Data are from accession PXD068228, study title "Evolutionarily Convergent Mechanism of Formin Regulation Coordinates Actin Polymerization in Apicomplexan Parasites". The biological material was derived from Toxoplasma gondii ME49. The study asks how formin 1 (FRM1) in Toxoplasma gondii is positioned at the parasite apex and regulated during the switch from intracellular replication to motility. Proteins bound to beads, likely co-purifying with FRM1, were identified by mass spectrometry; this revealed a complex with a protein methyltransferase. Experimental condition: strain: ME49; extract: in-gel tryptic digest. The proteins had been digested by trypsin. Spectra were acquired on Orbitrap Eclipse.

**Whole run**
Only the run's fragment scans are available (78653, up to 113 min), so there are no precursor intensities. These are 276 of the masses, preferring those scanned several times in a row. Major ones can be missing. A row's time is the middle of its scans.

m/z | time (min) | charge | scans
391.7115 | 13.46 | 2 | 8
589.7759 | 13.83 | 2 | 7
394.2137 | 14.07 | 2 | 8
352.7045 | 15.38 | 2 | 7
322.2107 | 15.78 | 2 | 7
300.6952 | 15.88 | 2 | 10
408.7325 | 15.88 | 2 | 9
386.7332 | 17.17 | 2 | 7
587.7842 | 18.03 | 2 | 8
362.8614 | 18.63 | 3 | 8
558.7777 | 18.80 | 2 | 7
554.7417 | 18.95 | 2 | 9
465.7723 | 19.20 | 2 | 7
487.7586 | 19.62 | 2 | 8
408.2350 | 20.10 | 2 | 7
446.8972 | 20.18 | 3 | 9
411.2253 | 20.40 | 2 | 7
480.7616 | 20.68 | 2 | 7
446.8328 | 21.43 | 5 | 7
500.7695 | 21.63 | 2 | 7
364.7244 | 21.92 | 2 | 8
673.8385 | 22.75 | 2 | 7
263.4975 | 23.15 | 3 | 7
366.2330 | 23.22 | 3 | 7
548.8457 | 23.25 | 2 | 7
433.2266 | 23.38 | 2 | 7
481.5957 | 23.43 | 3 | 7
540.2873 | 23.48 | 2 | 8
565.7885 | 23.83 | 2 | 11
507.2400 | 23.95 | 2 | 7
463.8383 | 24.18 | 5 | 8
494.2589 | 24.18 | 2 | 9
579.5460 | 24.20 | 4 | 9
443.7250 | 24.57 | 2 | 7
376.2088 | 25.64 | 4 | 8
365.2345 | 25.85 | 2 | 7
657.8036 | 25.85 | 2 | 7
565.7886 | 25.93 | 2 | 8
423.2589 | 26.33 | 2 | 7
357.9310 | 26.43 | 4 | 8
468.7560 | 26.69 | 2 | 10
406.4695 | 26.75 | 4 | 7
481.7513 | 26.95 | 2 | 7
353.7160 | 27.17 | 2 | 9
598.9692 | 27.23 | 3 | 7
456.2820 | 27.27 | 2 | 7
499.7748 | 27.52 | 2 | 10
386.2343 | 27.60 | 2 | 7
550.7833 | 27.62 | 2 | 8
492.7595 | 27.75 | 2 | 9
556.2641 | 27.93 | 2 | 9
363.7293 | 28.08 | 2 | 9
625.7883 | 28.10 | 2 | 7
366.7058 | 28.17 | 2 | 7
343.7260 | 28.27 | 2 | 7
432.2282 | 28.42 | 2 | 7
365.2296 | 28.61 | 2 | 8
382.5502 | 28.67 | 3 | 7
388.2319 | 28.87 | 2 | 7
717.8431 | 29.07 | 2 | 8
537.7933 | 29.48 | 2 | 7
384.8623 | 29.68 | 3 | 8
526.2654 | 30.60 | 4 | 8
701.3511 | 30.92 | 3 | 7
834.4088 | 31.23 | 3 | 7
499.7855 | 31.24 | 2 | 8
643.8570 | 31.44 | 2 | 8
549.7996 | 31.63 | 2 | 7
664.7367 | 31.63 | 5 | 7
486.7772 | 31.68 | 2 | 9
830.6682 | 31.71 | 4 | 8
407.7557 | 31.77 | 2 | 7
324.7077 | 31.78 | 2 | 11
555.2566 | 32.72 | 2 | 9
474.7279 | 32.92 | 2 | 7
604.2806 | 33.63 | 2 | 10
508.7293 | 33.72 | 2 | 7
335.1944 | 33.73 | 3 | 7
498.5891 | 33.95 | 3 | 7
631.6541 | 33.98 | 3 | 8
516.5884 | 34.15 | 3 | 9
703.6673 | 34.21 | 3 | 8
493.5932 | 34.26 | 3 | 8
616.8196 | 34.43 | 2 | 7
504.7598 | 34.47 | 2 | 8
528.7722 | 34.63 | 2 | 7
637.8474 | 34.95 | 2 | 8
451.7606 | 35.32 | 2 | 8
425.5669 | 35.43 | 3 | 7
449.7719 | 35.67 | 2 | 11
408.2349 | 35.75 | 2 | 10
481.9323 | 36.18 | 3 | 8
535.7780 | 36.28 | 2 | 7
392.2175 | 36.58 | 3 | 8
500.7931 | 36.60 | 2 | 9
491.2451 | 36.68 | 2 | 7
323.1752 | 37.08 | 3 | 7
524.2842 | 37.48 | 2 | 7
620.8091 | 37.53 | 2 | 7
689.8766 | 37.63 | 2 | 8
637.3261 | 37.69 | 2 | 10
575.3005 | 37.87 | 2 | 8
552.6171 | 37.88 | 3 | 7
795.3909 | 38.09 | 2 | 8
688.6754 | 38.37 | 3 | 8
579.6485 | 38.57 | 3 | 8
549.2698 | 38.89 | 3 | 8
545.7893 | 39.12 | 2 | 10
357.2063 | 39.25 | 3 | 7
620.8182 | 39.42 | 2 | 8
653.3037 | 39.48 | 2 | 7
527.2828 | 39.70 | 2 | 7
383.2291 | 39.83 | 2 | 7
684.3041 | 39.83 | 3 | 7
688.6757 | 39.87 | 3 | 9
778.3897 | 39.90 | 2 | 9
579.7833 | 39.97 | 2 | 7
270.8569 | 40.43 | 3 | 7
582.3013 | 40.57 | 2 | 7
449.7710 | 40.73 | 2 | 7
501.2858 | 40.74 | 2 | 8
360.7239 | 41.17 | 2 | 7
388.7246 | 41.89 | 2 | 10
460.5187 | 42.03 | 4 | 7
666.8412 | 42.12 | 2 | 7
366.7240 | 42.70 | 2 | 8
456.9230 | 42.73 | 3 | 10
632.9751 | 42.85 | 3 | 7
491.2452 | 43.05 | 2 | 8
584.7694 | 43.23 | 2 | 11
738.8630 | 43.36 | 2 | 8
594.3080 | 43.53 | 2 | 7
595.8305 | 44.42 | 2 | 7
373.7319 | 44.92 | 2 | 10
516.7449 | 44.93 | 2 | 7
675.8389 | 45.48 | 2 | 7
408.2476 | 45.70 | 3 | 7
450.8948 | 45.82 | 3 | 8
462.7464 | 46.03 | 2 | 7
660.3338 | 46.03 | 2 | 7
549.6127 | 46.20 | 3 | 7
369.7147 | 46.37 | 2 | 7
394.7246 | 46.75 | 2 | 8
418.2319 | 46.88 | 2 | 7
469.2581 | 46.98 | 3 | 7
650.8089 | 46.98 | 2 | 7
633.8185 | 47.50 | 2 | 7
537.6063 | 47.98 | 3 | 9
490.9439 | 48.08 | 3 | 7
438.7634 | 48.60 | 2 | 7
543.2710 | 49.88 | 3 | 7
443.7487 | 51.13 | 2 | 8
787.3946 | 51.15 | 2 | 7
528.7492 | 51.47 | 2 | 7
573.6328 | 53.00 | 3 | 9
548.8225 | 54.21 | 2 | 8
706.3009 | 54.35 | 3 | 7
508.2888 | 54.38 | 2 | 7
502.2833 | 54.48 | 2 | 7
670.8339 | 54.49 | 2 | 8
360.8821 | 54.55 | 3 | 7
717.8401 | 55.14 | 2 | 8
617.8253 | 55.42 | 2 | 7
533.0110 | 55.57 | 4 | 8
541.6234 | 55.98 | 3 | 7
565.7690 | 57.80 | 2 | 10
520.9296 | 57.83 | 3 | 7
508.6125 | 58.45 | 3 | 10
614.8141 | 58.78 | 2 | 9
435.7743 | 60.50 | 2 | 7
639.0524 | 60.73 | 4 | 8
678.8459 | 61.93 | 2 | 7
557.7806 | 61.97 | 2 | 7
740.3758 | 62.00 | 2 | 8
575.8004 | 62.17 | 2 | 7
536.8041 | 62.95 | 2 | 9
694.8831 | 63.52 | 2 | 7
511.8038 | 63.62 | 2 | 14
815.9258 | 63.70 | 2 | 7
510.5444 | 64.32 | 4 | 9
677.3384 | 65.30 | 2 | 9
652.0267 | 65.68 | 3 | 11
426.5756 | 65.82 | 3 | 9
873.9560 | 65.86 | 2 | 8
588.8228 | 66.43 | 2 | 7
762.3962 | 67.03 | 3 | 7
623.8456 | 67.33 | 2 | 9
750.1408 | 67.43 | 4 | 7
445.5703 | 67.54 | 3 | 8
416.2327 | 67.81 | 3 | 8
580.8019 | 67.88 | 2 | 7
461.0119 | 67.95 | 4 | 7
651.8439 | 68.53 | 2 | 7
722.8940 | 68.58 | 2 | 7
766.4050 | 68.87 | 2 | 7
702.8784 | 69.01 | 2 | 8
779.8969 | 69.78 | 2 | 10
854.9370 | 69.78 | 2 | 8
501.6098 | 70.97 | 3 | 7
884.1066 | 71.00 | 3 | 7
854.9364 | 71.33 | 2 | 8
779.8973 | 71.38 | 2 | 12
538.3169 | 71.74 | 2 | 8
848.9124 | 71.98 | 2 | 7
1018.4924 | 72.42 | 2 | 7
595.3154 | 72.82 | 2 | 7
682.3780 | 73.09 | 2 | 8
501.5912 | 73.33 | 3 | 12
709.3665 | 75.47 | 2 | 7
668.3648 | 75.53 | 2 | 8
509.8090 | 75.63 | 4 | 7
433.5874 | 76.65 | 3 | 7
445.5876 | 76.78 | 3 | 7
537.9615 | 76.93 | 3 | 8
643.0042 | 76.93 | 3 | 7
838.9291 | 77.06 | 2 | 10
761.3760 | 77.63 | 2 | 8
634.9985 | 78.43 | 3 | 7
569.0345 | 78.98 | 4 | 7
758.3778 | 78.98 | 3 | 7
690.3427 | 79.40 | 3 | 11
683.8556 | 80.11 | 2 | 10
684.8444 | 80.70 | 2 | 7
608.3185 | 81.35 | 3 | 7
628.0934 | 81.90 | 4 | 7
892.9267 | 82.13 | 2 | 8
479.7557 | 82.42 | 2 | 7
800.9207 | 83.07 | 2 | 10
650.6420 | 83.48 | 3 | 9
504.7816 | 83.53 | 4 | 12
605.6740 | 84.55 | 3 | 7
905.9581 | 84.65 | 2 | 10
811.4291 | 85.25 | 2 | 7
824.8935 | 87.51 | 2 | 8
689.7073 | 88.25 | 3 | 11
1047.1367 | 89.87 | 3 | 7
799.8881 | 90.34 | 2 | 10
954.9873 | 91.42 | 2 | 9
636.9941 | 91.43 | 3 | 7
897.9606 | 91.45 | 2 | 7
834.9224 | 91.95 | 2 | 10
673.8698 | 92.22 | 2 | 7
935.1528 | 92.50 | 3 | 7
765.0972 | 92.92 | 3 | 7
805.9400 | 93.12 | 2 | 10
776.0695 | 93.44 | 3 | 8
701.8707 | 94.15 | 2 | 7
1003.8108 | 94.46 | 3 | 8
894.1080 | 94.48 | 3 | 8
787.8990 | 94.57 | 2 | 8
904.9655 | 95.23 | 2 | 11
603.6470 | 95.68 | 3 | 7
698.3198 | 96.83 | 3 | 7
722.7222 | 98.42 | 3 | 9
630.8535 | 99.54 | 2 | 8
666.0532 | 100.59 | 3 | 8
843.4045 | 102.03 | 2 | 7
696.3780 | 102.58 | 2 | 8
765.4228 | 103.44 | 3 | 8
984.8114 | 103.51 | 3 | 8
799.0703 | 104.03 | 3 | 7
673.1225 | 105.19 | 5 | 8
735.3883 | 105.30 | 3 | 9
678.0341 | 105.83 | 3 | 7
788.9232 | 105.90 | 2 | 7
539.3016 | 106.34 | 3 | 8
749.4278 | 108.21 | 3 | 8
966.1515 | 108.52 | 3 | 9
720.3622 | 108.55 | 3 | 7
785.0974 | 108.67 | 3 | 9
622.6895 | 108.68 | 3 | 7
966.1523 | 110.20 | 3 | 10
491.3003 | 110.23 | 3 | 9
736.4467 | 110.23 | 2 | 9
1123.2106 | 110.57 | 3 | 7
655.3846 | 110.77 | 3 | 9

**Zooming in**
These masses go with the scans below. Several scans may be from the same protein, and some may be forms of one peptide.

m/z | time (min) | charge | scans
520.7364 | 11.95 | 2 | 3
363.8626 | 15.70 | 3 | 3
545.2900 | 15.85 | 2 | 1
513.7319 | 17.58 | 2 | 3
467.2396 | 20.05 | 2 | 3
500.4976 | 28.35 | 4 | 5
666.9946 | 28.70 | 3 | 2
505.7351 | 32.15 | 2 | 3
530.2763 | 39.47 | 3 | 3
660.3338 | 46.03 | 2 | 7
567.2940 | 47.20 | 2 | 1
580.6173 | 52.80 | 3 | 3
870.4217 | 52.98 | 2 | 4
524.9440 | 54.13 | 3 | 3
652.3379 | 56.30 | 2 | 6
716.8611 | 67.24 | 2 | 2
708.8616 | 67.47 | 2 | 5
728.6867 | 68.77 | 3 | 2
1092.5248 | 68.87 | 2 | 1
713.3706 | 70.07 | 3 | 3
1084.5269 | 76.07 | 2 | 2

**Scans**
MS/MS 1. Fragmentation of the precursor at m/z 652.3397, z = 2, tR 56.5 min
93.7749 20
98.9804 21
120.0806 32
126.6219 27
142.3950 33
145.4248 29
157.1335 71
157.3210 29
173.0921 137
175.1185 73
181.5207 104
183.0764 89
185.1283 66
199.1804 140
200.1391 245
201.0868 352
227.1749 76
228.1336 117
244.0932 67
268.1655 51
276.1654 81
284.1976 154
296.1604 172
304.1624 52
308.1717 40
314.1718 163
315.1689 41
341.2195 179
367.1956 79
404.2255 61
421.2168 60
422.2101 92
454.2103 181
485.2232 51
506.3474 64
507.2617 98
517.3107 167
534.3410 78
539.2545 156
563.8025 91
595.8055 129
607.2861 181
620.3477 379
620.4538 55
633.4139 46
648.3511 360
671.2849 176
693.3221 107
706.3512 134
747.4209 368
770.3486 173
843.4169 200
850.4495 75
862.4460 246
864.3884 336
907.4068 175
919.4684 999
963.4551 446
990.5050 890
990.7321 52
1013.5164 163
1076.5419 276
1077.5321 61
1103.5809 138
Annotation:
ion	m/z
y1 +R	175.1185
y2 +T	276.1654
y3 +Q	404.2255
y4 +I	517.3107
y5 +M	648.3511
y6 +V	747.4209
y7 +D	862.4460
y8 +G	919.4684
y9 +A	990.5050
y10 +L	1103.5809
b2 +EA	201.0868
b3 +L	314.1718
b2-18	183.0764
b3-18	296.1604
b4-18	367.1956
a2	173.0921
AL-28 internal	157.1335
AL internal	185.1283
AGD internal	244.0932
Best hit: EALAGDVMIQTR
Confidence: 99%

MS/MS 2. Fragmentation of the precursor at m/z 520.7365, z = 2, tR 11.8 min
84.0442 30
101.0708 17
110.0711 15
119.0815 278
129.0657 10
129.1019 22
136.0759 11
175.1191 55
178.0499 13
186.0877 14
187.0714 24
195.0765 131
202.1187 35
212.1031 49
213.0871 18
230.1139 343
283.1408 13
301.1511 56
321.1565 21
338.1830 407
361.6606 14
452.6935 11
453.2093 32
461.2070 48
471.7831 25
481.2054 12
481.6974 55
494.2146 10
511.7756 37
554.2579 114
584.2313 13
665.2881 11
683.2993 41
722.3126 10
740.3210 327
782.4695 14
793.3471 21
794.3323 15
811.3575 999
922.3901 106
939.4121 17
Annotation:
ion	m/z
y1 +R	175.1191
y2 +Y	338.1830
y3 +D	453.2093
y4 +T	554.2579
y5 +E	683.2993
y6 +G	740.3210
y7 +A	811.3575
y8 +Q	939.4121
b2 +TQ	230.1139
b3 +A	301.1511
y2-17	321.1565
y5-18	665.2881
y6-18	722.3126
y6-18^2	361.6606
y7-18	793.3471
y7-17	794.3323
y8-17	922.3901
y8-18^2	461.2070
b2-18	212.1031
b2-17	213.0871
b3-18	283.1408
a2	202.1187
AG internal	129.0657
GE internal	187.0714
imm(E-18)	84.0442
imm(Q)	101.0708
imm(Y)	136.0759
Best hit: TQAGETDYR
Confidence: 99%

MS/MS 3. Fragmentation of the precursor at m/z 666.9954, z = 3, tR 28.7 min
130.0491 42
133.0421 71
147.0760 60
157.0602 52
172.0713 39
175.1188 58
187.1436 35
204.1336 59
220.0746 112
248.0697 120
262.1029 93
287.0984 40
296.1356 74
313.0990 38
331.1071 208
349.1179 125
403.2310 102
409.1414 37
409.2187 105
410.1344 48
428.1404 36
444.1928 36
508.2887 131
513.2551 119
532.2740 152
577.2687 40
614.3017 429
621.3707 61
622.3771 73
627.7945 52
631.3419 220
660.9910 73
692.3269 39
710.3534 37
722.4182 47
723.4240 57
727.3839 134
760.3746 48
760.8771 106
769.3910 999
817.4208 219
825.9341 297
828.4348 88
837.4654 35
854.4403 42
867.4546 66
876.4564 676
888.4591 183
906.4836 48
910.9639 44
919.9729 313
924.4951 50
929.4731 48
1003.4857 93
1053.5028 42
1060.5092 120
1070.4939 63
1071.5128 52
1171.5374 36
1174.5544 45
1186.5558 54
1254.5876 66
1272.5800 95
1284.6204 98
Annotation:
ion	m/z
y1 +R	175.1188
y4 +SNH	513.2551
y5 +T	614.3017
y6 +I	727.3839
y7 +T	828.4348
y8 +T	929.4731
y11 +PEE	1284.6204
y13^2 +PR	769.3910
y14^2 +L	825.9341
y15^2 +T	876.4564
y16^2 +S	919.9729
b2 +C(+57.02)S	248.0697
b3 +T	349.1179
b9	1070.4939
b10 +T	1171.5374
b11 +T	1272.5800
y6-17	710.3534
y13-17^2	760.8771
y14-17^2	817.4208
y15-18^2	867.4546
y16-18^2	910.9639
b3-18	331.1071
b4-18	444.1928
b10-18^2	577.2687
b11-18	1254.5876
b11-18^2	627.7945
a1	133.0421
a2	220.0746
p-18^3	660.9910
Best hit: C(+57.02)STLPRPEETTITSNHR
Confidence: 99%
Probable co-eluting peptide: ASHLVLTGGSM(+15.99)DQ, 2+, precursor 666.32. Ions: y1 147.0760, y2 262.1029, b3 296.1356, y3 409.1414, b4 409.2187, b5 508.2887, b6 621.3707, b7 722.4182

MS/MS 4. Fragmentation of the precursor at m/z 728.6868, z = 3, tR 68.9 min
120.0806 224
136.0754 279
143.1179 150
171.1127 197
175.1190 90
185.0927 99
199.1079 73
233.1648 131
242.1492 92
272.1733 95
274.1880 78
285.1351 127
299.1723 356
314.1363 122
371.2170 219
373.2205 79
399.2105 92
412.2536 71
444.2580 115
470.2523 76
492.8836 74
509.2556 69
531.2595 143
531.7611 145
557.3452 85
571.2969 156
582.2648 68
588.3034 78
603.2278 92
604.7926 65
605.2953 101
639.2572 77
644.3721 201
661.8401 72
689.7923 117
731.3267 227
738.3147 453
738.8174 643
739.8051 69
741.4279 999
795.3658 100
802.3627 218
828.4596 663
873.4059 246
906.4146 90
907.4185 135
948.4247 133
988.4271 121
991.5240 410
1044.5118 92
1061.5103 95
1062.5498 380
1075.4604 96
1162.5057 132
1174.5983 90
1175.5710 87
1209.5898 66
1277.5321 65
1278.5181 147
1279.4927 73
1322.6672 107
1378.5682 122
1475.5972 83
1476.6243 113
Annotation:
ion	m/z
y1 +R	175.1190
y2 +P	272.1733
y3 +T	373.2205
y4 +A	444.2580
y5 +L	557.3452
y6 +S	644.3721
y7 +P	741.4279
y7^2	371.2170
y8 +S	828.4596
y9 +Y	991.5240
y10 +A	1062.5498
y11 +M(+15.99)	1209.5898
y11^2	605.2953
b2 +GL	171.1127
b3 +Q	299.1723
b4 +I	412.2536
a2	143.1179
SP internal	185.0927
TP internal	199.1079
LQ internal	242.1492
imm(Y)	136.0754
Best hit: GLQISTC(+57.02)NTM(+15.99)AYSPSLATPR
Confidence: 99%

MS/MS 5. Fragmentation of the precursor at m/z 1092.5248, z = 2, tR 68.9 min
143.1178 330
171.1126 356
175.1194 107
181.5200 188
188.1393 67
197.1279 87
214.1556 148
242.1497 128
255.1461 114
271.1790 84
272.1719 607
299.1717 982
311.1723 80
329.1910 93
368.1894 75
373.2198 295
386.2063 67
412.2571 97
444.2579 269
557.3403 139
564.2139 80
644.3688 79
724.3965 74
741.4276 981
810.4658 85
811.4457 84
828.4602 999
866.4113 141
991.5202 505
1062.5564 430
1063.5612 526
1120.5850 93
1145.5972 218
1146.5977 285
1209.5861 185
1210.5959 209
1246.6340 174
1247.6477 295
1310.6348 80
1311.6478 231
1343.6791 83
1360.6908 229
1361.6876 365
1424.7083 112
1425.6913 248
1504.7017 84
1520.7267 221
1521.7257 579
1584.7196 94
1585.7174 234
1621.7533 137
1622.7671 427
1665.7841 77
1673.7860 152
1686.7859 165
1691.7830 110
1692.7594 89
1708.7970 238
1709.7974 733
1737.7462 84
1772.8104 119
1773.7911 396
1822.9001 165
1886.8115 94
Same neutral mass as scan 4, in a different charge state and at about the same time. Recurring here: that scan's y4, y5, y6, y7, y8, y9, y10 and y11.
Annotation:
ion	m/z
y1 +R	175.1194
y2 +P	272.1719
y3 +T	373.2198
y4 +A	444.2579
y5 +L	557.3403
y6 +S	644.3688
y7 +P	741.4276
y8 +S	828.4602
y9 +Y	991.5202
y10 +A	1062.5564
y11 +M(+15.99)	1209.5861
y12 +T	1310.6348
y14 +C(+57.02)N	1584.7196
y16 +ST	1772.8104
b2 +GL	171.1126
b3 +Q	299.1717
b4 +I	412.2571
y2-17	255.1461
y7-17	724.3965
y11-64	1145.5972
y13-64	1360.6908
y14-64	1520.7267
y16-64	1708.7970
a2	143.1178
a3	271.1790
LQ-28 internal	214.1556
LQ internal	242.1497
y10 13C	1063.5612
y11-64 13C	1146.5977
y11 13C	1210.5959
y13-64 13C	1361.6876
Best hit: GLQISTC(+57.02)NTM(+15.99)AYSPSLATPR
Confidence: 99%

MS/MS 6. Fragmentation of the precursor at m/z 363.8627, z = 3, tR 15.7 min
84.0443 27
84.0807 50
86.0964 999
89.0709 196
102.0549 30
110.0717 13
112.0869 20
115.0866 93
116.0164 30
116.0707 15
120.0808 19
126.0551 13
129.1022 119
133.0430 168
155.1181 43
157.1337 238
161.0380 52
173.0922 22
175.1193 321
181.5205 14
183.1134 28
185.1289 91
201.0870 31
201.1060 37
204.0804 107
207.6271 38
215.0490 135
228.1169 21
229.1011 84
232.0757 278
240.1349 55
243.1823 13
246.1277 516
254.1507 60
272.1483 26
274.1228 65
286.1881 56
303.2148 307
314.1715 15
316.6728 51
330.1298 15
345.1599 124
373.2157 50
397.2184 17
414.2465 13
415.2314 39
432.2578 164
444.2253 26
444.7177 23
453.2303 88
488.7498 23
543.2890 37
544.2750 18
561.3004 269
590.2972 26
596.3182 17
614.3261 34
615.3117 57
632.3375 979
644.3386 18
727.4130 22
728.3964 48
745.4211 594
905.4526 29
Annotation:
ion	m/z
y1 +R	175.1193
y2 +K	303.2148
y3 +E	432.2578
y4 +E	561.3004
y5 +A	632.3375
y5^2	316.6728
y6 +L	745.4211
y6^2	373.2157
y7 +C(+57.02)	905.4526
y7^2	453.2303
y8^2 +A	488.7498
b2 +LA	185.1289
b3 +C(+57.02)	345.1599
y2-17	286.1881
y3-18	414.2465
y3-17	415.2314
y3-18^2	207.6271
y4-18	543.2890
y4-17	544.2750
y4-18^2	272.1483
y5-18	614.3261
y5-17	615.3117
y6-18	727.4130
y6-17	728.3964
y7-18^2	444.2253
y7-17^2	444.7177
a2	157.1337
AE-28 internal	173.0922
AE internal	201.0870
AC(+57.02)-28 internal	204.0804
AC(+57.02) internal	232.0757
C(+57.02)L-28 internal	246.1277
C(+57.02)L internal	274.1228
LAE internal	314.1715
AEE internal	330.1298
imm(E-18)	84.0443
imm(K-17)	84.0807
imm(L/I)	86.0964
imm(E)	102.0549
imm(R-17)	112.0869
imm(C(cam))	133.0430
Best hit: LAC(+57.02)LAEEKR
Confidence: 99%

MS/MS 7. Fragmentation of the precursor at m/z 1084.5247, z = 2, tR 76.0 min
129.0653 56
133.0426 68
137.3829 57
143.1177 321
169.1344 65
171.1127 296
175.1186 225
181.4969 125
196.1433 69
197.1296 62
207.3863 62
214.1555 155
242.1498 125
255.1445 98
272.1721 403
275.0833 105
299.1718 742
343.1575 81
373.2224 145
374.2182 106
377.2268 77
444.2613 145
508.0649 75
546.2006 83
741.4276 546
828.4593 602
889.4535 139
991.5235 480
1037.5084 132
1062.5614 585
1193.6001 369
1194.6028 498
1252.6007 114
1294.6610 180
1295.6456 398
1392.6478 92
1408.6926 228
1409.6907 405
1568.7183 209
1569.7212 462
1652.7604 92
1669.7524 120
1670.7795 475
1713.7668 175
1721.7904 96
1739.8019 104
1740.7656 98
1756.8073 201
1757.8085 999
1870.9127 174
Against scan 5, this peptide measures about 16.00 Da lighter. The peaks in common include that scan's y1, y2, y3, y4, y7, y8, y9 and y10. Moved by the same mass: that scan's y11 to 1193.6001, y12 to 1294.6610, y14 to 1568.7183, y16 to 1756.8073.
Annotation:
ion	m/z
y1 +R	175.1186
y2 +P	272.1721
y3 +T	373.2224
y4 +A	444.2613
y7 +PSL	741.4276
y8 +S	828.4593
y9 +Y	991.5235
y10 +A	1062.5614
y11 +M	1193.6001
y12 +T	1294.6610
y13 +N	1408.6926
y14 +C(+57.02)	1568.7183
y16 +ST	1756.8073
b2 +GL	171.1127
b3 +Q	299.1718
y2-17	255.1445
y15-17	1652.7604
a2	143.1177
LQ-28 internal	214.1555
LQ internal	242.1498
C(+57.02)N internal	275.0833
imm(C(cam))	133.0426
y11 13C	1194.6028
Best hit: GLQISTC(+57.02)NTMAYSPSLATPR
Confidence: 99%

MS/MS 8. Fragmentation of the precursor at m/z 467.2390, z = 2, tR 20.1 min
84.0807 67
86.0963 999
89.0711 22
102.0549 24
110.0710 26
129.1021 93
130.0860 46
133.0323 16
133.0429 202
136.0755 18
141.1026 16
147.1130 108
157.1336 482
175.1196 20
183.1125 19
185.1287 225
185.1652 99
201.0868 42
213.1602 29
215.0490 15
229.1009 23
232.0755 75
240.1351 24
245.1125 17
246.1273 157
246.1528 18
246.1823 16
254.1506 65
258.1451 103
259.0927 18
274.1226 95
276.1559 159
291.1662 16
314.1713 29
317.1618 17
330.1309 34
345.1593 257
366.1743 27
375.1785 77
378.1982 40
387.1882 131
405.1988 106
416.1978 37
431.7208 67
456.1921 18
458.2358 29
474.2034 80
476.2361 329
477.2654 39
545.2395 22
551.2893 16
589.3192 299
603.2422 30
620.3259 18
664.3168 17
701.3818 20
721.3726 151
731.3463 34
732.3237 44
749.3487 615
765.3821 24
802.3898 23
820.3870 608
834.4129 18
Against scan 6, the neutral mass is about 156.10 Da lighter. Recurring here: scan 6's b2 and b3. Shifted by that mass: scan 6's y2 to 147.1130 (y1 here), y3 to 276.1559 (y2 here), y4 to 405.1988 (y3 here), y5 to 476.2361 (y4 here), y6 to 589.3192 (y5 here).
Annotation:
ion	m/z
y1 +K	147.1130
y2 +E	276.1559
y3 +E	405.1988
y4 +A	476.2361
y5 +L	589.3192
y6 +C(+57.02)	749.3487
y6^2	375.1785
y7 +A	820.3870
b2 +LA	185.1287
b3 +C(+57.02)	345.1593
y1-18	129.1021
y1-17	130.0860
y2-18	258.1451
y3-18	387.1882
y6-18	731.3463
y6-17	732.3237
y6-18^2	366.1743
a2	157.1336
a3	317.1618
AE internal	201.0868
AC(+57.02) internal	232.0755
C(+57.02)L-28 internal	246.1273
EE internal	259.0927
C(+57.02)L internal	274.1226
LAE internal	314.1713
AEE internal	330.1309
AC(+57.02)LA internal	416.1978
C(+57.02)LAE internal	474.2034
imm(K-17)	84.0807
imm(L/I)	86.0963
imm(E)	102.0549
imm(C(cam))	133.0429
Best hit: LAC(+57.02)LAEEK
Confidence: 99%

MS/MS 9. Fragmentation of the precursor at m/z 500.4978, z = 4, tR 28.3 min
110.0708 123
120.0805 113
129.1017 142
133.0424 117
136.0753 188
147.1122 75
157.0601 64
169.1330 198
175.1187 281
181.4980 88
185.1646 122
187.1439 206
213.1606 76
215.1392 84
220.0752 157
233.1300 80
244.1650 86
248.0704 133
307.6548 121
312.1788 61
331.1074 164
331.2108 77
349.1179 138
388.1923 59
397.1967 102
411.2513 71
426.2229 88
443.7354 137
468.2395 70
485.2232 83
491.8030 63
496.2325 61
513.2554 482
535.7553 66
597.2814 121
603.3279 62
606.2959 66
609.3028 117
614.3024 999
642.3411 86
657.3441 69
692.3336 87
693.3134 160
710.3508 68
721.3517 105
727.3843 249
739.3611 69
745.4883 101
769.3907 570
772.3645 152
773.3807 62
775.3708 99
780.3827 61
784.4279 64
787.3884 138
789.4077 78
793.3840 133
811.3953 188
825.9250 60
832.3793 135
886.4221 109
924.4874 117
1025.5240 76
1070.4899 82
The same neutral mass as scan 3, in a different charge state and at about the same time. The peaks in common include scan 3's b3, b9, y1, y4, y5, y6, y13^2 and y14^2.
Annotation:
ion	m/z
y1 +R	175.1187
y2 +H	312.1788
y3 +N	426.2229
y4 +S	513.2554
y5 +T	614.3024
y5^2	307.6548
y6 +I	727.3843
y13^2	769.3907
y14^2 +L	825.9250
b2 +C(+57.02)S	248.0704
b3 +T	349.1179
b9	1070.4899
b9^2	535.7553
b14^2	787.3884
y5-17	597.2814
y6-17	710.3508
y7-17	811.3953
b3-18	331.1074
a1	133.0424
a2	220.0752
p-17^4	496.2325
TL-28 internal	187.1439
TL internal	215.1392
PRPEE internal	609.3028
imm(H)	110.0708
Best hit: C(+57.02)STLPRPEETTITSNHR
Confidence: 99%

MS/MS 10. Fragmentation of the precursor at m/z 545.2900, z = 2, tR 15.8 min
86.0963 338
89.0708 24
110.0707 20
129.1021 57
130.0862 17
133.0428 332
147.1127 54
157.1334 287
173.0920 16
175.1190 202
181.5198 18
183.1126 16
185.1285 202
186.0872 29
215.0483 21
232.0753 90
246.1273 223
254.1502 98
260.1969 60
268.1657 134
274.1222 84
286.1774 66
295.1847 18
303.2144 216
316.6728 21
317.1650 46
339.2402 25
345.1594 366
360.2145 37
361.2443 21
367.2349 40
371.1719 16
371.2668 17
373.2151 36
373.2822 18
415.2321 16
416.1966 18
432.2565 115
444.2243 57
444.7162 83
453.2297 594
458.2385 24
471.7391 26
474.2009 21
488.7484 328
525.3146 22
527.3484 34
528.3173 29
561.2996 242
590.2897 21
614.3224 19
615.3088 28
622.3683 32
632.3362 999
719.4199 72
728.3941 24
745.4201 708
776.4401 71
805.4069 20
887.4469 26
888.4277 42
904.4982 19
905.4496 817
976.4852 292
The same neutral mass as scan 6, in a different charge state and at about the same time. The peaks in common include scan 6's y4, y5, y5^2, y6, y6^2, y7, y7^2 and y8^2.
Annotation:
ion	m/z
y1 +R	175.1190
y2 +K	303.2144
y3 +E	432.2565
y4 +E	561.2996
y5 +A	632.3362
y5^2	316.6728
y6 +L	745.4201
y6^2	373.2151
y7 +C(+57.02)	905.4496
y7^2	453.2297
y8 +A	976.4852
y8^2	488.7484
b2 +LA	185.1285
b3 +C(+57.02)	345.1594
b4 +L	458.2385
y3-17	415.2321
y5-18	614.3224
y5-17	615.3088
y6-17	728.3941
y7-18	887.4469
y7-17	888.4277
y7-18^2	444.2243
y7-17^2	444.7162
a2	157.1334
a3	317.1650
AC(+57.02) internal	232.0753
C(+57.02)L-28 internal	246.1273
C(+57.02)L internal	274.1222
AC(+57.02)LA internal	416.1966
C(+57.02)LAE internal	474.2009
imm(L/I)	86.0963
imm(C(cam))	133.0428
Best hit: LAC(+57.02)LAEEKR
Confidence: 99%

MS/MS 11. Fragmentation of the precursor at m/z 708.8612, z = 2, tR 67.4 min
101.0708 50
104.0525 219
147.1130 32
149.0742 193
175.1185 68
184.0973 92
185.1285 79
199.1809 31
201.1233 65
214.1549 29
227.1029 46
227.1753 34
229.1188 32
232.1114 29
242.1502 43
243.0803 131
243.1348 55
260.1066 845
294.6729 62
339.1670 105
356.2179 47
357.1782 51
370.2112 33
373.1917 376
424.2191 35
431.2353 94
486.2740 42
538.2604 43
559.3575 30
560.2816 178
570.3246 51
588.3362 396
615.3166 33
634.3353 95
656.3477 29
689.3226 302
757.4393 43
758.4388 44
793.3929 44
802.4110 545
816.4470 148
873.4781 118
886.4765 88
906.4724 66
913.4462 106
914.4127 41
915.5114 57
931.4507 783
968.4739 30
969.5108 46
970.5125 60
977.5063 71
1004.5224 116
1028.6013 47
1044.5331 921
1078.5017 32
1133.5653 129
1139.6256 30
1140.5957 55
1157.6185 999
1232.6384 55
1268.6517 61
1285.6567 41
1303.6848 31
Annotation:
ion	m/z
y1 +R	175.1185
y3 +QQ	431.2353
y4 +E	560.2816
y5 +E	689.3226
y6 +L	802.4110
y7 +E	931.4507
y8 +L	1044.5331
y9 +L	1157.6185
b2 +MQ	260.1066
b3 +L	373.1917
b4 +L	486.2740
b5 +E	615.3166
y7-18	913.4462
y7-17	914.4127
y9-17	1140.5957
y10-17	1268.6517
y10-18^2	634.3353
b2-17	243.0803
b8-18	968.4739
a2	232.1114
LL-28 internal	199.1809
QL-28 internal	214.1549
LL internal	227.1753
QL internal	242.1502
LE internal	243.1348
LLE internal	356.2179
imm(Q)	101.0708
imm(M)	104.0525
Best hit: MQLLELEEQQR
Confidence: 99%

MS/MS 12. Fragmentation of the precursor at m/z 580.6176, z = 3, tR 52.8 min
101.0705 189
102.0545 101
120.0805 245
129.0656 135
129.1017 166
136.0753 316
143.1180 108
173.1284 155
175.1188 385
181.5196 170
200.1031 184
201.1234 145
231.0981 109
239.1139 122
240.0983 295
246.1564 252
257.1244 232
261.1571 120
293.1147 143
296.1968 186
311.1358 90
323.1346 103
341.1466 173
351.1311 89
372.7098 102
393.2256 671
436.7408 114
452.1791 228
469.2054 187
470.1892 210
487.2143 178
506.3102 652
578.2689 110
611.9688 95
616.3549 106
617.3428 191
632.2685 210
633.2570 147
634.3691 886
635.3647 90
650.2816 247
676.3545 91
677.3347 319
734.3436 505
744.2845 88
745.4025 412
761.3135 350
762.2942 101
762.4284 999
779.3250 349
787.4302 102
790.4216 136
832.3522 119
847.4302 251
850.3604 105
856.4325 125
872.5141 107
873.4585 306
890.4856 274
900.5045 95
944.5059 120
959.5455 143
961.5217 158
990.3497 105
Annotation:
ion	m/z
y1 +R	175.1188
y2 +A	246.1564
y3 +F	393.2256
y4 +L	506.3102
y5 +Q	634.3691
y6 +Q	762.4284
y7 +Q	890.4856
y8 +A	961.5217
b2 +QQ	257.1244
b4 +TE	487.2143
b5 +Y	650.2816
b6 +E	779.3250
b7 +A	850.3604
y5-17	617.3428
y6-17	745.4025
y7-17	873.4585
y8-17	944.5059
b2-18	239.1139
b2-17	240.0983
b3-17	341.1466
b4-18	469.2054
b4-17	470.1892
b5-18	632.2685
b5-17	633.2570
b6-18	761.3135
b6-17	762.2942
b7-18	832.3522
a1	101.0705
AQ internal	200.1031
TE internal	231.0981
EY internal	293.1147
imm(E)	102.0545
imm(F)	120.0805
imm(Y)	136.0753
Best hit: QQTEYEAQQQLFAR
Confidence: 99%

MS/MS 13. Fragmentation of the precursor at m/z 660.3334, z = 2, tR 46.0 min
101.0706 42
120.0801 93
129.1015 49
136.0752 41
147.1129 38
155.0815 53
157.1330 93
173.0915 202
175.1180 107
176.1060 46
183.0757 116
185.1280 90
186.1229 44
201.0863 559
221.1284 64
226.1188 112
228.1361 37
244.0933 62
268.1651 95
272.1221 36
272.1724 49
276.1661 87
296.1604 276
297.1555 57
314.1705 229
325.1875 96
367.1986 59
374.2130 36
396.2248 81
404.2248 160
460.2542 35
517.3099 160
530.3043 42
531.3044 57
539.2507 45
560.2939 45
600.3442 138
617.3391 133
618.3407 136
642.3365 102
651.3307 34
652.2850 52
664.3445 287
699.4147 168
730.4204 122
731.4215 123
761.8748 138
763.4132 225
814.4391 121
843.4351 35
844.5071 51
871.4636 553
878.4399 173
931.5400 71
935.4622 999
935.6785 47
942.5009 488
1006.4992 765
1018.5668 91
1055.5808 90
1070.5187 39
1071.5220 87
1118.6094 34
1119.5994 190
Relative to scan 1, this peptide measures about 15.99 Da heavier. The peaks in common include that scan's b2, b3, y1, y2, y3 and y4. Moved by the same mass: scan 1's y5 to 664.3445, y6 to 763.4132, y7 to 878.4399, y8 to 935.4622, y9 to 1006.4992.
Annotation:
ion	m/z
y1 +R	175.1180
y2 +T	276.1661
y3 +Q	404.2248
y4 +I	517.3099
y5 +M(+15.99)	664.3445
y6 +V	763.4132
y7 +D	878.4399
y8 +G	935.4622
y9 +A	1006.4992
y10^2 +L	560.2939
b2 +EA	201.0863
b3 +L	314.1705
y5-64	600.3442
y6-64	699.4147
y7-64	814.4391
y8-64	871.4636
y9-64	942.5009
y10-64	1055.5808
b2-18	183.0757
b3-18	296.1604
b4-18	367.1986
b6-18	539.2507
a2	173.0915
p-18^2	651.3307
AL-28 internal	157.1330
AL internal	185.1280
AGD internal	244.0933
GDV internal	272.1221
imm(Q)	101.0706
Best hit: EALAGDVM(+15.99)IQTR
Confidence: 99%

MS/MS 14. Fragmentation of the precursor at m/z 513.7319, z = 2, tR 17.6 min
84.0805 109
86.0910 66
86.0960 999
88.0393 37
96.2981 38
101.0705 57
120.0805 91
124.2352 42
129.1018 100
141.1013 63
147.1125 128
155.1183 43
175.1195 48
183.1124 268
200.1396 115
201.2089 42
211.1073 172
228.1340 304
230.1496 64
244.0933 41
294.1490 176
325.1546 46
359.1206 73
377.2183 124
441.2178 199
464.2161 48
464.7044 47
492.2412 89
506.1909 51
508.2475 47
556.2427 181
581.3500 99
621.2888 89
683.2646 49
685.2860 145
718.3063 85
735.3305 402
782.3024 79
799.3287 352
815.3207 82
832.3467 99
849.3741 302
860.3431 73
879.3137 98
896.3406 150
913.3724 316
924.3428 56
Annotation:
ion	m/z
y1 +K	147.1125
y2 +M(+15.99)	294.1490
y3 +F	441.2178
y4 +D	556.2427
y5 +E	685.2860
y6 +N	799.3287
y7 +N	913.3724
b2 +LN	228.1340
y1-18	129.1018
y2-64	230.1496
y3-64	377.2183
y4-64	492.2412
y5-64	621.2888
y6-64	735.3305
y6-17	782.3024
y7-64	849.3741
y7-17	896.3406
b2-17	211.1073
b3-17	325.1546
a2	200.1396
NE internal	244.0933
NED internal	359.1206
NEDF internal	506.1909
imm(K-17)	84.0805
imm(L/I)	86.0960
imm(D)	88.0393
imm(F)	120.0805
Best hit: LNNEDFM(+15.99)K
Confidence: 99%

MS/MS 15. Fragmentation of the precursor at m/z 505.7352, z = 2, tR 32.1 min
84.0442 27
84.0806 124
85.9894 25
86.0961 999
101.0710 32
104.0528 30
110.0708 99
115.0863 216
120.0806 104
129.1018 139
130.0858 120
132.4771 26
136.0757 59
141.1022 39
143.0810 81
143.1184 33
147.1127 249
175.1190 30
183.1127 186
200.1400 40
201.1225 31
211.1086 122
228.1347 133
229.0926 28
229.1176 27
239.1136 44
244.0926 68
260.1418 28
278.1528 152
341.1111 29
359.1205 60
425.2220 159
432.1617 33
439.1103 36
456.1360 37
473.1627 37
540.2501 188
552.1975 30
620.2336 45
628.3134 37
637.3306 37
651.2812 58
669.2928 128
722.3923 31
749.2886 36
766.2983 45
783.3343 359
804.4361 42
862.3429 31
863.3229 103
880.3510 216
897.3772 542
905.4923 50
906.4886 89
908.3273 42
Compared with scan 14, the neutral mass is about 15.99 Da lighter. The peaks in common include that scan's b2 and y1. Shifted by that mass: that scan's y2 to 278.1528, y3 to 425.2220, y4 to 540.2501, y5 to 669.2928, y6 to 783.3343.
Annotation:
ion	m/z
y1 +K	147.1127
y2 +M	278.1528
y3 +F	425.2220
y4 +D	540.2501
y5 +E	669.2928
y6 +N	783.3343
y7 +N	897.3772
b2 +LN	228.1347
y1-18	129.1018
y1-17	130.0858
y2-18	260.1418
y5-18	651.2812
y7-17	880.3510
b2-17	211.1086
a2	200.1400
NN internal	229.0926
NE internal	244.0926
NED-18 internal	341.1111
NED internal	359.1205
NNED internal	473.1627
imm(E-18)	84.0442
imm(K-17)	84.0806
imm(L/I)	86.0961
imm(M)	104.0528
imm(F)	120.0806
Best hit: LNNEDFMK
Confidence: 99%

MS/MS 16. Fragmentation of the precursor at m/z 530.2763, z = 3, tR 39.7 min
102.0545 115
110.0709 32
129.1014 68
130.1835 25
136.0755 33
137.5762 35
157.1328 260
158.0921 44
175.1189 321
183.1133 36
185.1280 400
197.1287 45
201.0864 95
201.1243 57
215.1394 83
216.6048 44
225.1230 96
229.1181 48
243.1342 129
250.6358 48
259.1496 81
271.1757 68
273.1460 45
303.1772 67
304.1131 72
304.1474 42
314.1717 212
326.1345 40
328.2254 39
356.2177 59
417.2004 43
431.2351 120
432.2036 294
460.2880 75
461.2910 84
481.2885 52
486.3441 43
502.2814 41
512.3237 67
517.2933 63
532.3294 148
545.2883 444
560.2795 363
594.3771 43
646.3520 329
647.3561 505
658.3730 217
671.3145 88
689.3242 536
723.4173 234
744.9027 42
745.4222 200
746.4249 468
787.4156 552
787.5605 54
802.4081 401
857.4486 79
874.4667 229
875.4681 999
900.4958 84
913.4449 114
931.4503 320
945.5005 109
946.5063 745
Relative to scan 11, the neutral mass is about 172.10 Da heavier. Shared peaks include that scan's y1, y3, y4, y5, y6 and y7. Moved by the same mass: scan 11's b2 to 432.2036 (b3 here), b3 to 545.2883 (b4 here), b4 to 658.3730 (b5 here), b5 to 787.4156 (b6 here).
Annotation:
ion	m/z
y1 +R	175.1189
y2 +Q	303.1772
y3 +Q	431.2351
y4 +E	560.2795
y5 +E	689.3242
y6 +L	802.4081
y7 +E	931.4503
b2 +RM(+15.99)	304.1474
b3 +Q	432.2036
b3^2	216.6048
b4 +L	545.2883
b4^2	273.1460
b5 +L	658.3730
b6 +E	787.4156
b7 +L	900.4958
y1-17	158.0921
y5-18	671.3145
y7-18	913.4449
b4-64	481.2885
b5-64	594.3771
b6-64	723.4173
a4	517.2933
LLE internal	356.2177
imm(E)	102.0545
Best hit: RM(+15.99)QLLELEEQQR
Confidence: 99%

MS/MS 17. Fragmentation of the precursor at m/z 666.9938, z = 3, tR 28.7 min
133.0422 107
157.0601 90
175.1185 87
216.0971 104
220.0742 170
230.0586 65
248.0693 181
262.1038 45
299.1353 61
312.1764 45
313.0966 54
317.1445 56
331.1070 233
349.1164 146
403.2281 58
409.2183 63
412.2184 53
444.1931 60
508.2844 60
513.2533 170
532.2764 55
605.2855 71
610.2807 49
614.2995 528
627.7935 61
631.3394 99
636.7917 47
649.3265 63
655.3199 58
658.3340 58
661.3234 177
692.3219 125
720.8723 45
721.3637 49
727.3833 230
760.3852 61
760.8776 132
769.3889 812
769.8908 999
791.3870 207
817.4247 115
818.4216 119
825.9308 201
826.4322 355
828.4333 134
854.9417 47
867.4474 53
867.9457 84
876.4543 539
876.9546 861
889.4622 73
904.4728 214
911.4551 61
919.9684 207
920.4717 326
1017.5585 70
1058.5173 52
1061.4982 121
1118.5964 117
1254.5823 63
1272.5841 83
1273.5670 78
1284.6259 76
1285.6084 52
Same neutral mass as scan 9, in a different charge state and at about the same time. The peaks in common include that scan's b3, y1, y2, y4, y5, y6, y13^2 and y14^2.
Annotation:
ion	m/z
y1 +R	175.1185
y2 +H	312.1764
y4 +SN	513.2533
y5 +T	614.2995
y6 +I	727.3833
y7 +T	828.4333
y9 +ET	1058.5173
y11 +PE	1284.6259
y13^2 +PR	769.3889
y14^2 +L	825.9308
y15^2 +T	876.4543
y16^2 +S	919.9684
b2 +C(+57.02)S	248.0693
b3 +T	349.1164
b11	1272.5841
b11^2	636.7917
y13-18^2	760.3852
y13-17^2	760.8776
y14-17^2	817.4247
y15-18^2	867.4474
y15-17^2	867.9457
b2-18	230.0586
b3-18	331.1070
b4-18	444.1931
b11-18	1254.5823
b11-18^2	627.7935
a1	133.0422
a2	220.0742
p-17^3	661.3234
y13^2 13C	769.8908
y14^2 13C	826.4322
y15^2 13C	876.9546
y16^2 13C	920.4717
Best hit: C(+57.02)STLPRPEETTITSNHR
Confidence: 99%
Probable co-eluting peptide: SQTIIVSGESGAGK, 2+, precursor 667.35. Ions: b2 216.0971, b3 317.1445, y7 605.2855, y8 692.3219, y9 791.3870, y10 904.4728, y11 1017.5585, y12 1118.5964

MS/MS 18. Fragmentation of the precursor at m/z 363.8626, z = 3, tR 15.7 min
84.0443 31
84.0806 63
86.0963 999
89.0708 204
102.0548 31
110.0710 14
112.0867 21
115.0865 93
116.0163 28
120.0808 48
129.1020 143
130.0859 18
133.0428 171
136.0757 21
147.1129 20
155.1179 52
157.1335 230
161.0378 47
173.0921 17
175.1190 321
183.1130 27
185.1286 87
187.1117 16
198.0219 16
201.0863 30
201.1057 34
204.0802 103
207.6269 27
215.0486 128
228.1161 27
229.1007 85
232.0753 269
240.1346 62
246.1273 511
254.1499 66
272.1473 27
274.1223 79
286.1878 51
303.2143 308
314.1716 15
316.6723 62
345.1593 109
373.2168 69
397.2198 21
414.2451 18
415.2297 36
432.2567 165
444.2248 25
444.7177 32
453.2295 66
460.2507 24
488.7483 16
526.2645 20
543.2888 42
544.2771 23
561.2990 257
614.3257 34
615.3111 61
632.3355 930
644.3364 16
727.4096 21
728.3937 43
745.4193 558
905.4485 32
Same precursor as scan 6 and at about the same time. Shared peaks include that scan's y4, y5, y5^2, y6, y6^2, y7, y7^2 and y8^2.
Annotation:
ion	m/z
y1 +R	175.1190
y2 +K	303.2143
y3 +E	432.2567
y4 +E	561.2990
y5 +A	632.3355
y5^2	316.6723
y6 +L	745.4193
y6^2	373.2168
y7 +C(+57.02)	905.4485
y7^2	453.2295
y8^2 +A	488.7483
b2 +LA	185.1286
b3 +C(+57.02)	345.1593
y2-17	286.1878
y3-18	414.2451
y3-17	415.2297
y3-18^2	207.6269
y4-18	543.2888
y4-17	544.2771
y4-18^2	272.1473
y5-18	614.3257
y5-17	615.3111
y6-18	727.4096
y6-17	728.3937
y7-18^2	444.2248
y7-17^2	444.7177
a2	157.1335
AE-28 internal	173.0921
AE internal	201.0863
AC(+57.02)-28 internal	204.0802
AC(+57.02) internal	232.0753
C(+57.02)L-28 internal	246.1273
C(+57.02)L internal	274.1223
LAE internal	314.1716
imm(E-18)	84.0443
imm(K-17)	84.0806
imm(L/I)	86.0963
imm(E)	102.0548
imm(R-17)	112.0867
imm(C(cam))	133.0428
Best hit: LAC(+57.02)LAEEKR
Confidence: 99%

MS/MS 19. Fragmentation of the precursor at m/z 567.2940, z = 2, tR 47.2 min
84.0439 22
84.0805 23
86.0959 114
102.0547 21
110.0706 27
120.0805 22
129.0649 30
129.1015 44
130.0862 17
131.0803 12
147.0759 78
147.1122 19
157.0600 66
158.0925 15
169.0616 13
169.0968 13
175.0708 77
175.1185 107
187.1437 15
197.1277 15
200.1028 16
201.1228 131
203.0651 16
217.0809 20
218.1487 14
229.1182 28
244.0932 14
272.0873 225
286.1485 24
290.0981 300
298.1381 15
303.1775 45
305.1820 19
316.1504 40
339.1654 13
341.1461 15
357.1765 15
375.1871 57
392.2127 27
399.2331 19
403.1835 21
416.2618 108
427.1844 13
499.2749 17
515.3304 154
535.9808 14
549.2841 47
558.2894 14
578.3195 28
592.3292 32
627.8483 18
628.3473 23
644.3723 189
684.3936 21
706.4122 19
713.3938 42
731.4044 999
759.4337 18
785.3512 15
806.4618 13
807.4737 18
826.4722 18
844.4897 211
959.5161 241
Annotation:
ion	m/z
y1 +R	175.1185
y2 +Q	303.1775
y3 +L	416.2618
y4 +V	515.3304
y5 +E	644.3723
y6 +S	731.4044
y7 +I	844.4897
y8 +D	959.5161
b2 +SS	175.0708
b3 +D	290.0981
b4 +I	403.1835
y1-17	158.0925
y2-17	286.1485
y3-17	399.2331
y6-18	713.3938
y7-18	826.4722
b2-18	157.0600
b3-18	272.0873
a2	147.0759
a4	375.1871
p-18^2	558.2894
IS internal	201.1228
SD internal	203.0651
SE internal	217.0809
DI internal	229.1182
SDI-18 internal	298.1381
SDI internal	316.1504
imm(E-18)	84.0439
imm(L/I)	86.0959
imm(E)	102.0547
Best hit: SSDISEVLQR
Confidence: 99%

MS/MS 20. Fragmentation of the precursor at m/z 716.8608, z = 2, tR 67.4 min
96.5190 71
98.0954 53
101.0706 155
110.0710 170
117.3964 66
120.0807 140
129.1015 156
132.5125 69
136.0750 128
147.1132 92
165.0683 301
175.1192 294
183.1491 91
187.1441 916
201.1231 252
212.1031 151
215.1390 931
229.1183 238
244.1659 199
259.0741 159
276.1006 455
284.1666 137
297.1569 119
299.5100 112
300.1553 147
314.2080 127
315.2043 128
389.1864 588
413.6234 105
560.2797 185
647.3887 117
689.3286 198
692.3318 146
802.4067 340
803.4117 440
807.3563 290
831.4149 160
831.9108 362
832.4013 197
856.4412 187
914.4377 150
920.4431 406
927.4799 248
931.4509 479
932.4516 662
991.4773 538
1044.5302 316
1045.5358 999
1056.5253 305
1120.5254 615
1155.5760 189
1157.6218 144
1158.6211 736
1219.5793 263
Relative to scan 11, the neutral mass is about 16.00 Da heavier. Shared peaks include that scan's y1, y4, y5, y6, y7, y8 and y9. Shifted by that mass: scan 11's b2 to 276.1006, b3 to 389.1864.
Annotation:
ion	m/z
y1 +R	175.1192
y4 +EQQ	560.2797
y5 +E	689.3286
y6 +L	802.4067
y7 +E	931.4509
y8 +L	1044.5302
y9 +L	1157.6218
b2 +M(+15.99)Q	276.1006
b3 +L	389.1864
b2-64	212.1031
b2-17	259.0741
imm(Q)	101.0706
Best hit: M(+15.99)QLLELEEQQR
Confidence: 99%
Probable co-eluting peptide: TLVEALDTM(+15.99)EAPK, 2+, precursor 717.36. Ions: y1 147.1132, b2 215.1390, y2 244.1659, b3 314.2080, y3 315.2043, y6 692.3318, y7 807.3563, y8 920.4431, y9 991.4773, y10 1120.5254

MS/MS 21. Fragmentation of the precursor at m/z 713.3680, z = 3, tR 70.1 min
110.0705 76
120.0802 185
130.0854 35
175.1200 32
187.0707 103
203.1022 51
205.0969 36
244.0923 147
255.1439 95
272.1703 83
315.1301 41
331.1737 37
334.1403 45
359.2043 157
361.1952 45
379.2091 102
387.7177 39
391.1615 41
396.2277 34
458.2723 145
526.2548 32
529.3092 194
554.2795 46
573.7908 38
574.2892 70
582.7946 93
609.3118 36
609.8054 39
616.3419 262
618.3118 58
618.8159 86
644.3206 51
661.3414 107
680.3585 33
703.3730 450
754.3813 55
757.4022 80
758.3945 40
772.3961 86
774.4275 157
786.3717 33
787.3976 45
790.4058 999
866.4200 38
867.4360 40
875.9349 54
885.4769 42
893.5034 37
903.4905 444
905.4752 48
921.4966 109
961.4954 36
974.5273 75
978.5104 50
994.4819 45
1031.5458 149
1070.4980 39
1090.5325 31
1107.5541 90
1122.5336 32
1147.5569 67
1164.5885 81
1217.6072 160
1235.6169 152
Annotation:
ion	m/z
y1 +R	175.1200
y2 +P	272.1703
y3 +S	359.2043
y4 +V	458.2723
y5 +A	529.3092
y6 +S	616.3419
y7 +S	703.3730
y8 +S	790.4058
y9 +L	903.4905
y10 +A	974.5273
y11 +G	1031.5458
y13 +GE	1217.6072
y13^2	609.3118
b3 +QIH	379.2091
b6 +PGQ	661.3414
b6^2	331.1737
b7 +L	774.4275
b7^2	387.7177
b8 +F	921.4966
b9 +G	978.5104
b10 +E	1107.5541
b10^2	554.2795
b11 +G	1164.5885
b11^2	582.7946
b12 +A	1235.6169
b12^2	618.3118
y2-17	255.1439
y8-18	772.3961
y9-18	885.4769
b3-18	361.1952
b6-17	644.3206
b7-17	757.4022
b9-17	961.4954
b10-17	1090.5325
b11-17	1147.5569
b11-18^2	573.7908
b12-17^2	609.8054
a8	893.5034
GE internal	187.0707
FG internal	205.0969
GEG internal	244.0923
GEGA internal	315.1301
FGE internal	334.1403
FGEG internal	391.1615
PGQL internal	396.2277
imm(H)	110.0705
imm(F)	120.0802
b12^2 13C	618.8159
Best hit: QIHPGQLFGEGALSSSAVSPR
Confidence: 90%

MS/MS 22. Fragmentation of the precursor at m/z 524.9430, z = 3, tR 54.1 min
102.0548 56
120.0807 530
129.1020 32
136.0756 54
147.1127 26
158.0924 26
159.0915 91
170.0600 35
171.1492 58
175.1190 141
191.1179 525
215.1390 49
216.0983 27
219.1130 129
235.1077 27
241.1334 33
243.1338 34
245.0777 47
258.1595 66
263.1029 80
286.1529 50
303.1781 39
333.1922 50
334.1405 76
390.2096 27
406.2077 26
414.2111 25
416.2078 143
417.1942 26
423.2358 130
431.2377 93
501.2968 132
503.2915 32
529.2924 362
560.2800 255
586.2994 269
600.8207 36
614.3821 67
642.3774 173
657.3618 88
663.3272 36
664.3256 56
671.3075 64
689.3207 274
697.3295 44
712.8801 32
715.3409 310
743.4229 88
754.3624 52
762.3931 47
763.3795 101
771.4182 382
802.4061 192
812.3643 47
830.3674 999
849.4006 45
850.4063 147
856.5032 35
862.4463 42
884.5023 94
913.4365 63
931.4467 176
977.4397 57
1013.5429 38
Compared with scan 16, this peptide measures about 16.00 Da lighter. Recurring here: that scan's y1, y2, y3, y4, y5, y6 and y7. Moved by the same mass: that scan's b3 to 416.2078, b4 to 529.2924, b5 to 642.3774, b6 to 771.4182, b7 to 884.5023.
Annotation:
ion	m/z
y1 +R	175.1190
y2 +Q	303.1781
y3 +Q	431.2377
y4 +E	560.2800
y5 +E	689.3207
y6 +L	802.4061
y7 +E	931.4467
b3 +RMQ	416.2078
b4 +L	529.2924
b5 +L	642.3774
b6 +E	771.4182
b7 +L	884.5023
b8 +E	1013.5429
y1-17	158.0924
y2-17	286.1529
y3-17	414.2111
y5-18	671.3075
y7-18	913.4365
a4	501.2968
a5	614.3821
a6	743.4229
a7	856.5032
imm(E)	102.0548
Best hit: RMQLLELEEQQR
Confidence: 99%
Probable co-eluting peptide: AFDEYTFR, 2+, precursor 524.74. Ions: b2 219.1130, b3 334.1405, y3 423.2358, y4 586.2994, y5 715.3409, y6 830.3674, y7 977.4397

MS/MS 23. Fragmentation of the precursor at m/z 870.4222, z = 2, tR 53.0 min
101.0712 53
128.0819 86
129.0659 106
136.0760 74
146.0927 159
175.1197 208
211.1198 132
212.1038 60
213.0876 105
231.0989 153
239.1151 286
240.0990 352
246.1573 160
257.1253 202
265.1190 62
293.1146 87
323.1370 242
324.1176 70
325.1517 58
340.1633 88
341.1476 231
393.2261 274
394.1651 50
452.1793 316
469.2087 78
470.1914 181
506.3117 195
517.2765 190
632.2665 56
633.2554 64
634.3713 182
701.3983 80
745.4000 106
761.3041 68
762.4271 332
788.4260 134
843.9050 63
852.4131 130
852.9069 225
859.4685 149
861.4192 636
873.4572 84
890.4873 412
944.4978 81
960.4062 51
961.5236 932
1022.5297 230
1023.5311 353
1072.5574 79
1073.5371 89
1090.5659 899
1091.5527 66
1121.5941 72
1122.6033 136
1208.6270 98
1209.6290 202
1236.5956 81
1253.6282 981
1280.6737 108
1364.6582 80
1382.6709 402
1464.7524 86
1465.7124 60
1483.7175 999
Same neutral mass as scan 12, at another charge and at about the same time. Recurring here: that scan's y1, y2, y3, y4, y5, y6, y7 and y8.
Annotation:
ion	m/z
y1 +R	175.1197
y2 +A	246.1573
y3 +F	393.2261
y4 +L	506.3117
y5 +Q	634.3713
y6 +Q	762.4271
y7 +Q	890.4873
y8 +A	961.5236
y9 +E	1090.5659
y10 +Y	1253.6282
y11 +E	1382.6709
y12 +T	1483.7175
b2 +QQ	257.1253
y6-17	745.4000
y7-17	873.4572
y8-17	944.4978
y9-18	1072.5574
y9-17	1073.5371
y10-17	1236.5956
y11-18	1364.6582
y12-18	1465.7124
b2-18	239.1151
b2-17	240.0990
b3-18	340.1633
b3-17	341.1476
b4-18	469.2087
b4-17	470.1914
b5-18	632.2665
b5-17	633.2554
b8-18	960.4062
a1	101.0712
p-18^2	861.4192
TE-18 internal	213.0876
TE internal	231.0989
EY-28 internal	265.1190
EY internal	293.1146
TEY internal	394.1651
QQLF internal	517.2765
imm(Y)	136.0760
Best hit: QQTEYEAQQQLFAR
Confidence: 99%

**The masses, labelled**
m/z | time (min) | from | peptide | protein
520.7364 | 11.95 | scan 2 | TQAGETDYR | ALV9
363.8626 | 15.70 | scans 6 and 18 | LAC(+57.02)LAEEKR | ALV9
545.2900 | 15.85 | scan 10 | LAC(+57.02)LAEEKR | ALV9
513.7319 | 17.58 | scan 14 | LNNEDFM(+15.99)K | ALV9
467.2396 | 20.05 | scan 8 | LAC(+57.02)LAEEK | ALV9
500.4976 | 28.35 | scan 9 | C(+57.02)STLPRPEETTITSNHR | ALV9
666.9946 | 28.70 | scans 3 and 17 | C(+57.02)STLPRPEETTITSNHR | ALV9
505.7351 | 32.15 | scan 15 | LNNEDFMK | ALV9
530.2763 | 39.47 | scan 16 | RM(+15.99)QLLELEEQQR | ALV9
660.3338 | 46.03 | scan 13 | EALAGDVM(+15.99)IQTR | ALV9
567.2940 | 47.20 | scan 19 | SSDISEVLQR | ALV9
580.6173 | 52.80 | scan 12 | QQTEYEAQQQLFAR | ALV9
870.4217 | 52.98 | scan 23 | QQTEYEAQQQLFAR | ALV9
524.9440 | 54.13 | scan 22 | RMQLLELEEQQR | ALV9
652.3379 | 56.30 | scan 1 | EALAGDVMIQTR | ALV9
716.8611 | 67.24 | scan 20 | M(+15.99)QLLELEEQQR | ALV9
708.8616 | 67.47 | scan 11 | MQLLELEEQQR | ALV9
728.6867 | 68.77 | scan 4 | GLQISTC(+57.02)NTM(+15.99)AYSPSLATPR | ALV9
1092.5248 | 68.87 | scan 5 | GLQISTC(+57.02)NTM(+15.99)AYSPSLATPR | ALV9
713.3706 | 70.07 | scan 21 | QIHPGQLFGEGALSSSAVSPR | ALV9
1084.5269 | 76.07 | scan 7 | GLQISTC(+57.02)NTMAYSPSLATPR | ALV9

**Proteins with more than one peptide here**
- Scans 1, 2, 3, 4, 5, 6, 7, 8, 9, 10, 11, 12, 13, 14, 15, 16, 17, 18, 19, 20, 21, 22 and 23: 12 peptides of Alveolin domain containing intermediate filament IMC14 (ALV9, A0A125YGR4). These scans cover residues 430-467, 472-481, 502-521, 530-543, 551-562, 574-581 and 585-613 of its 733 residues.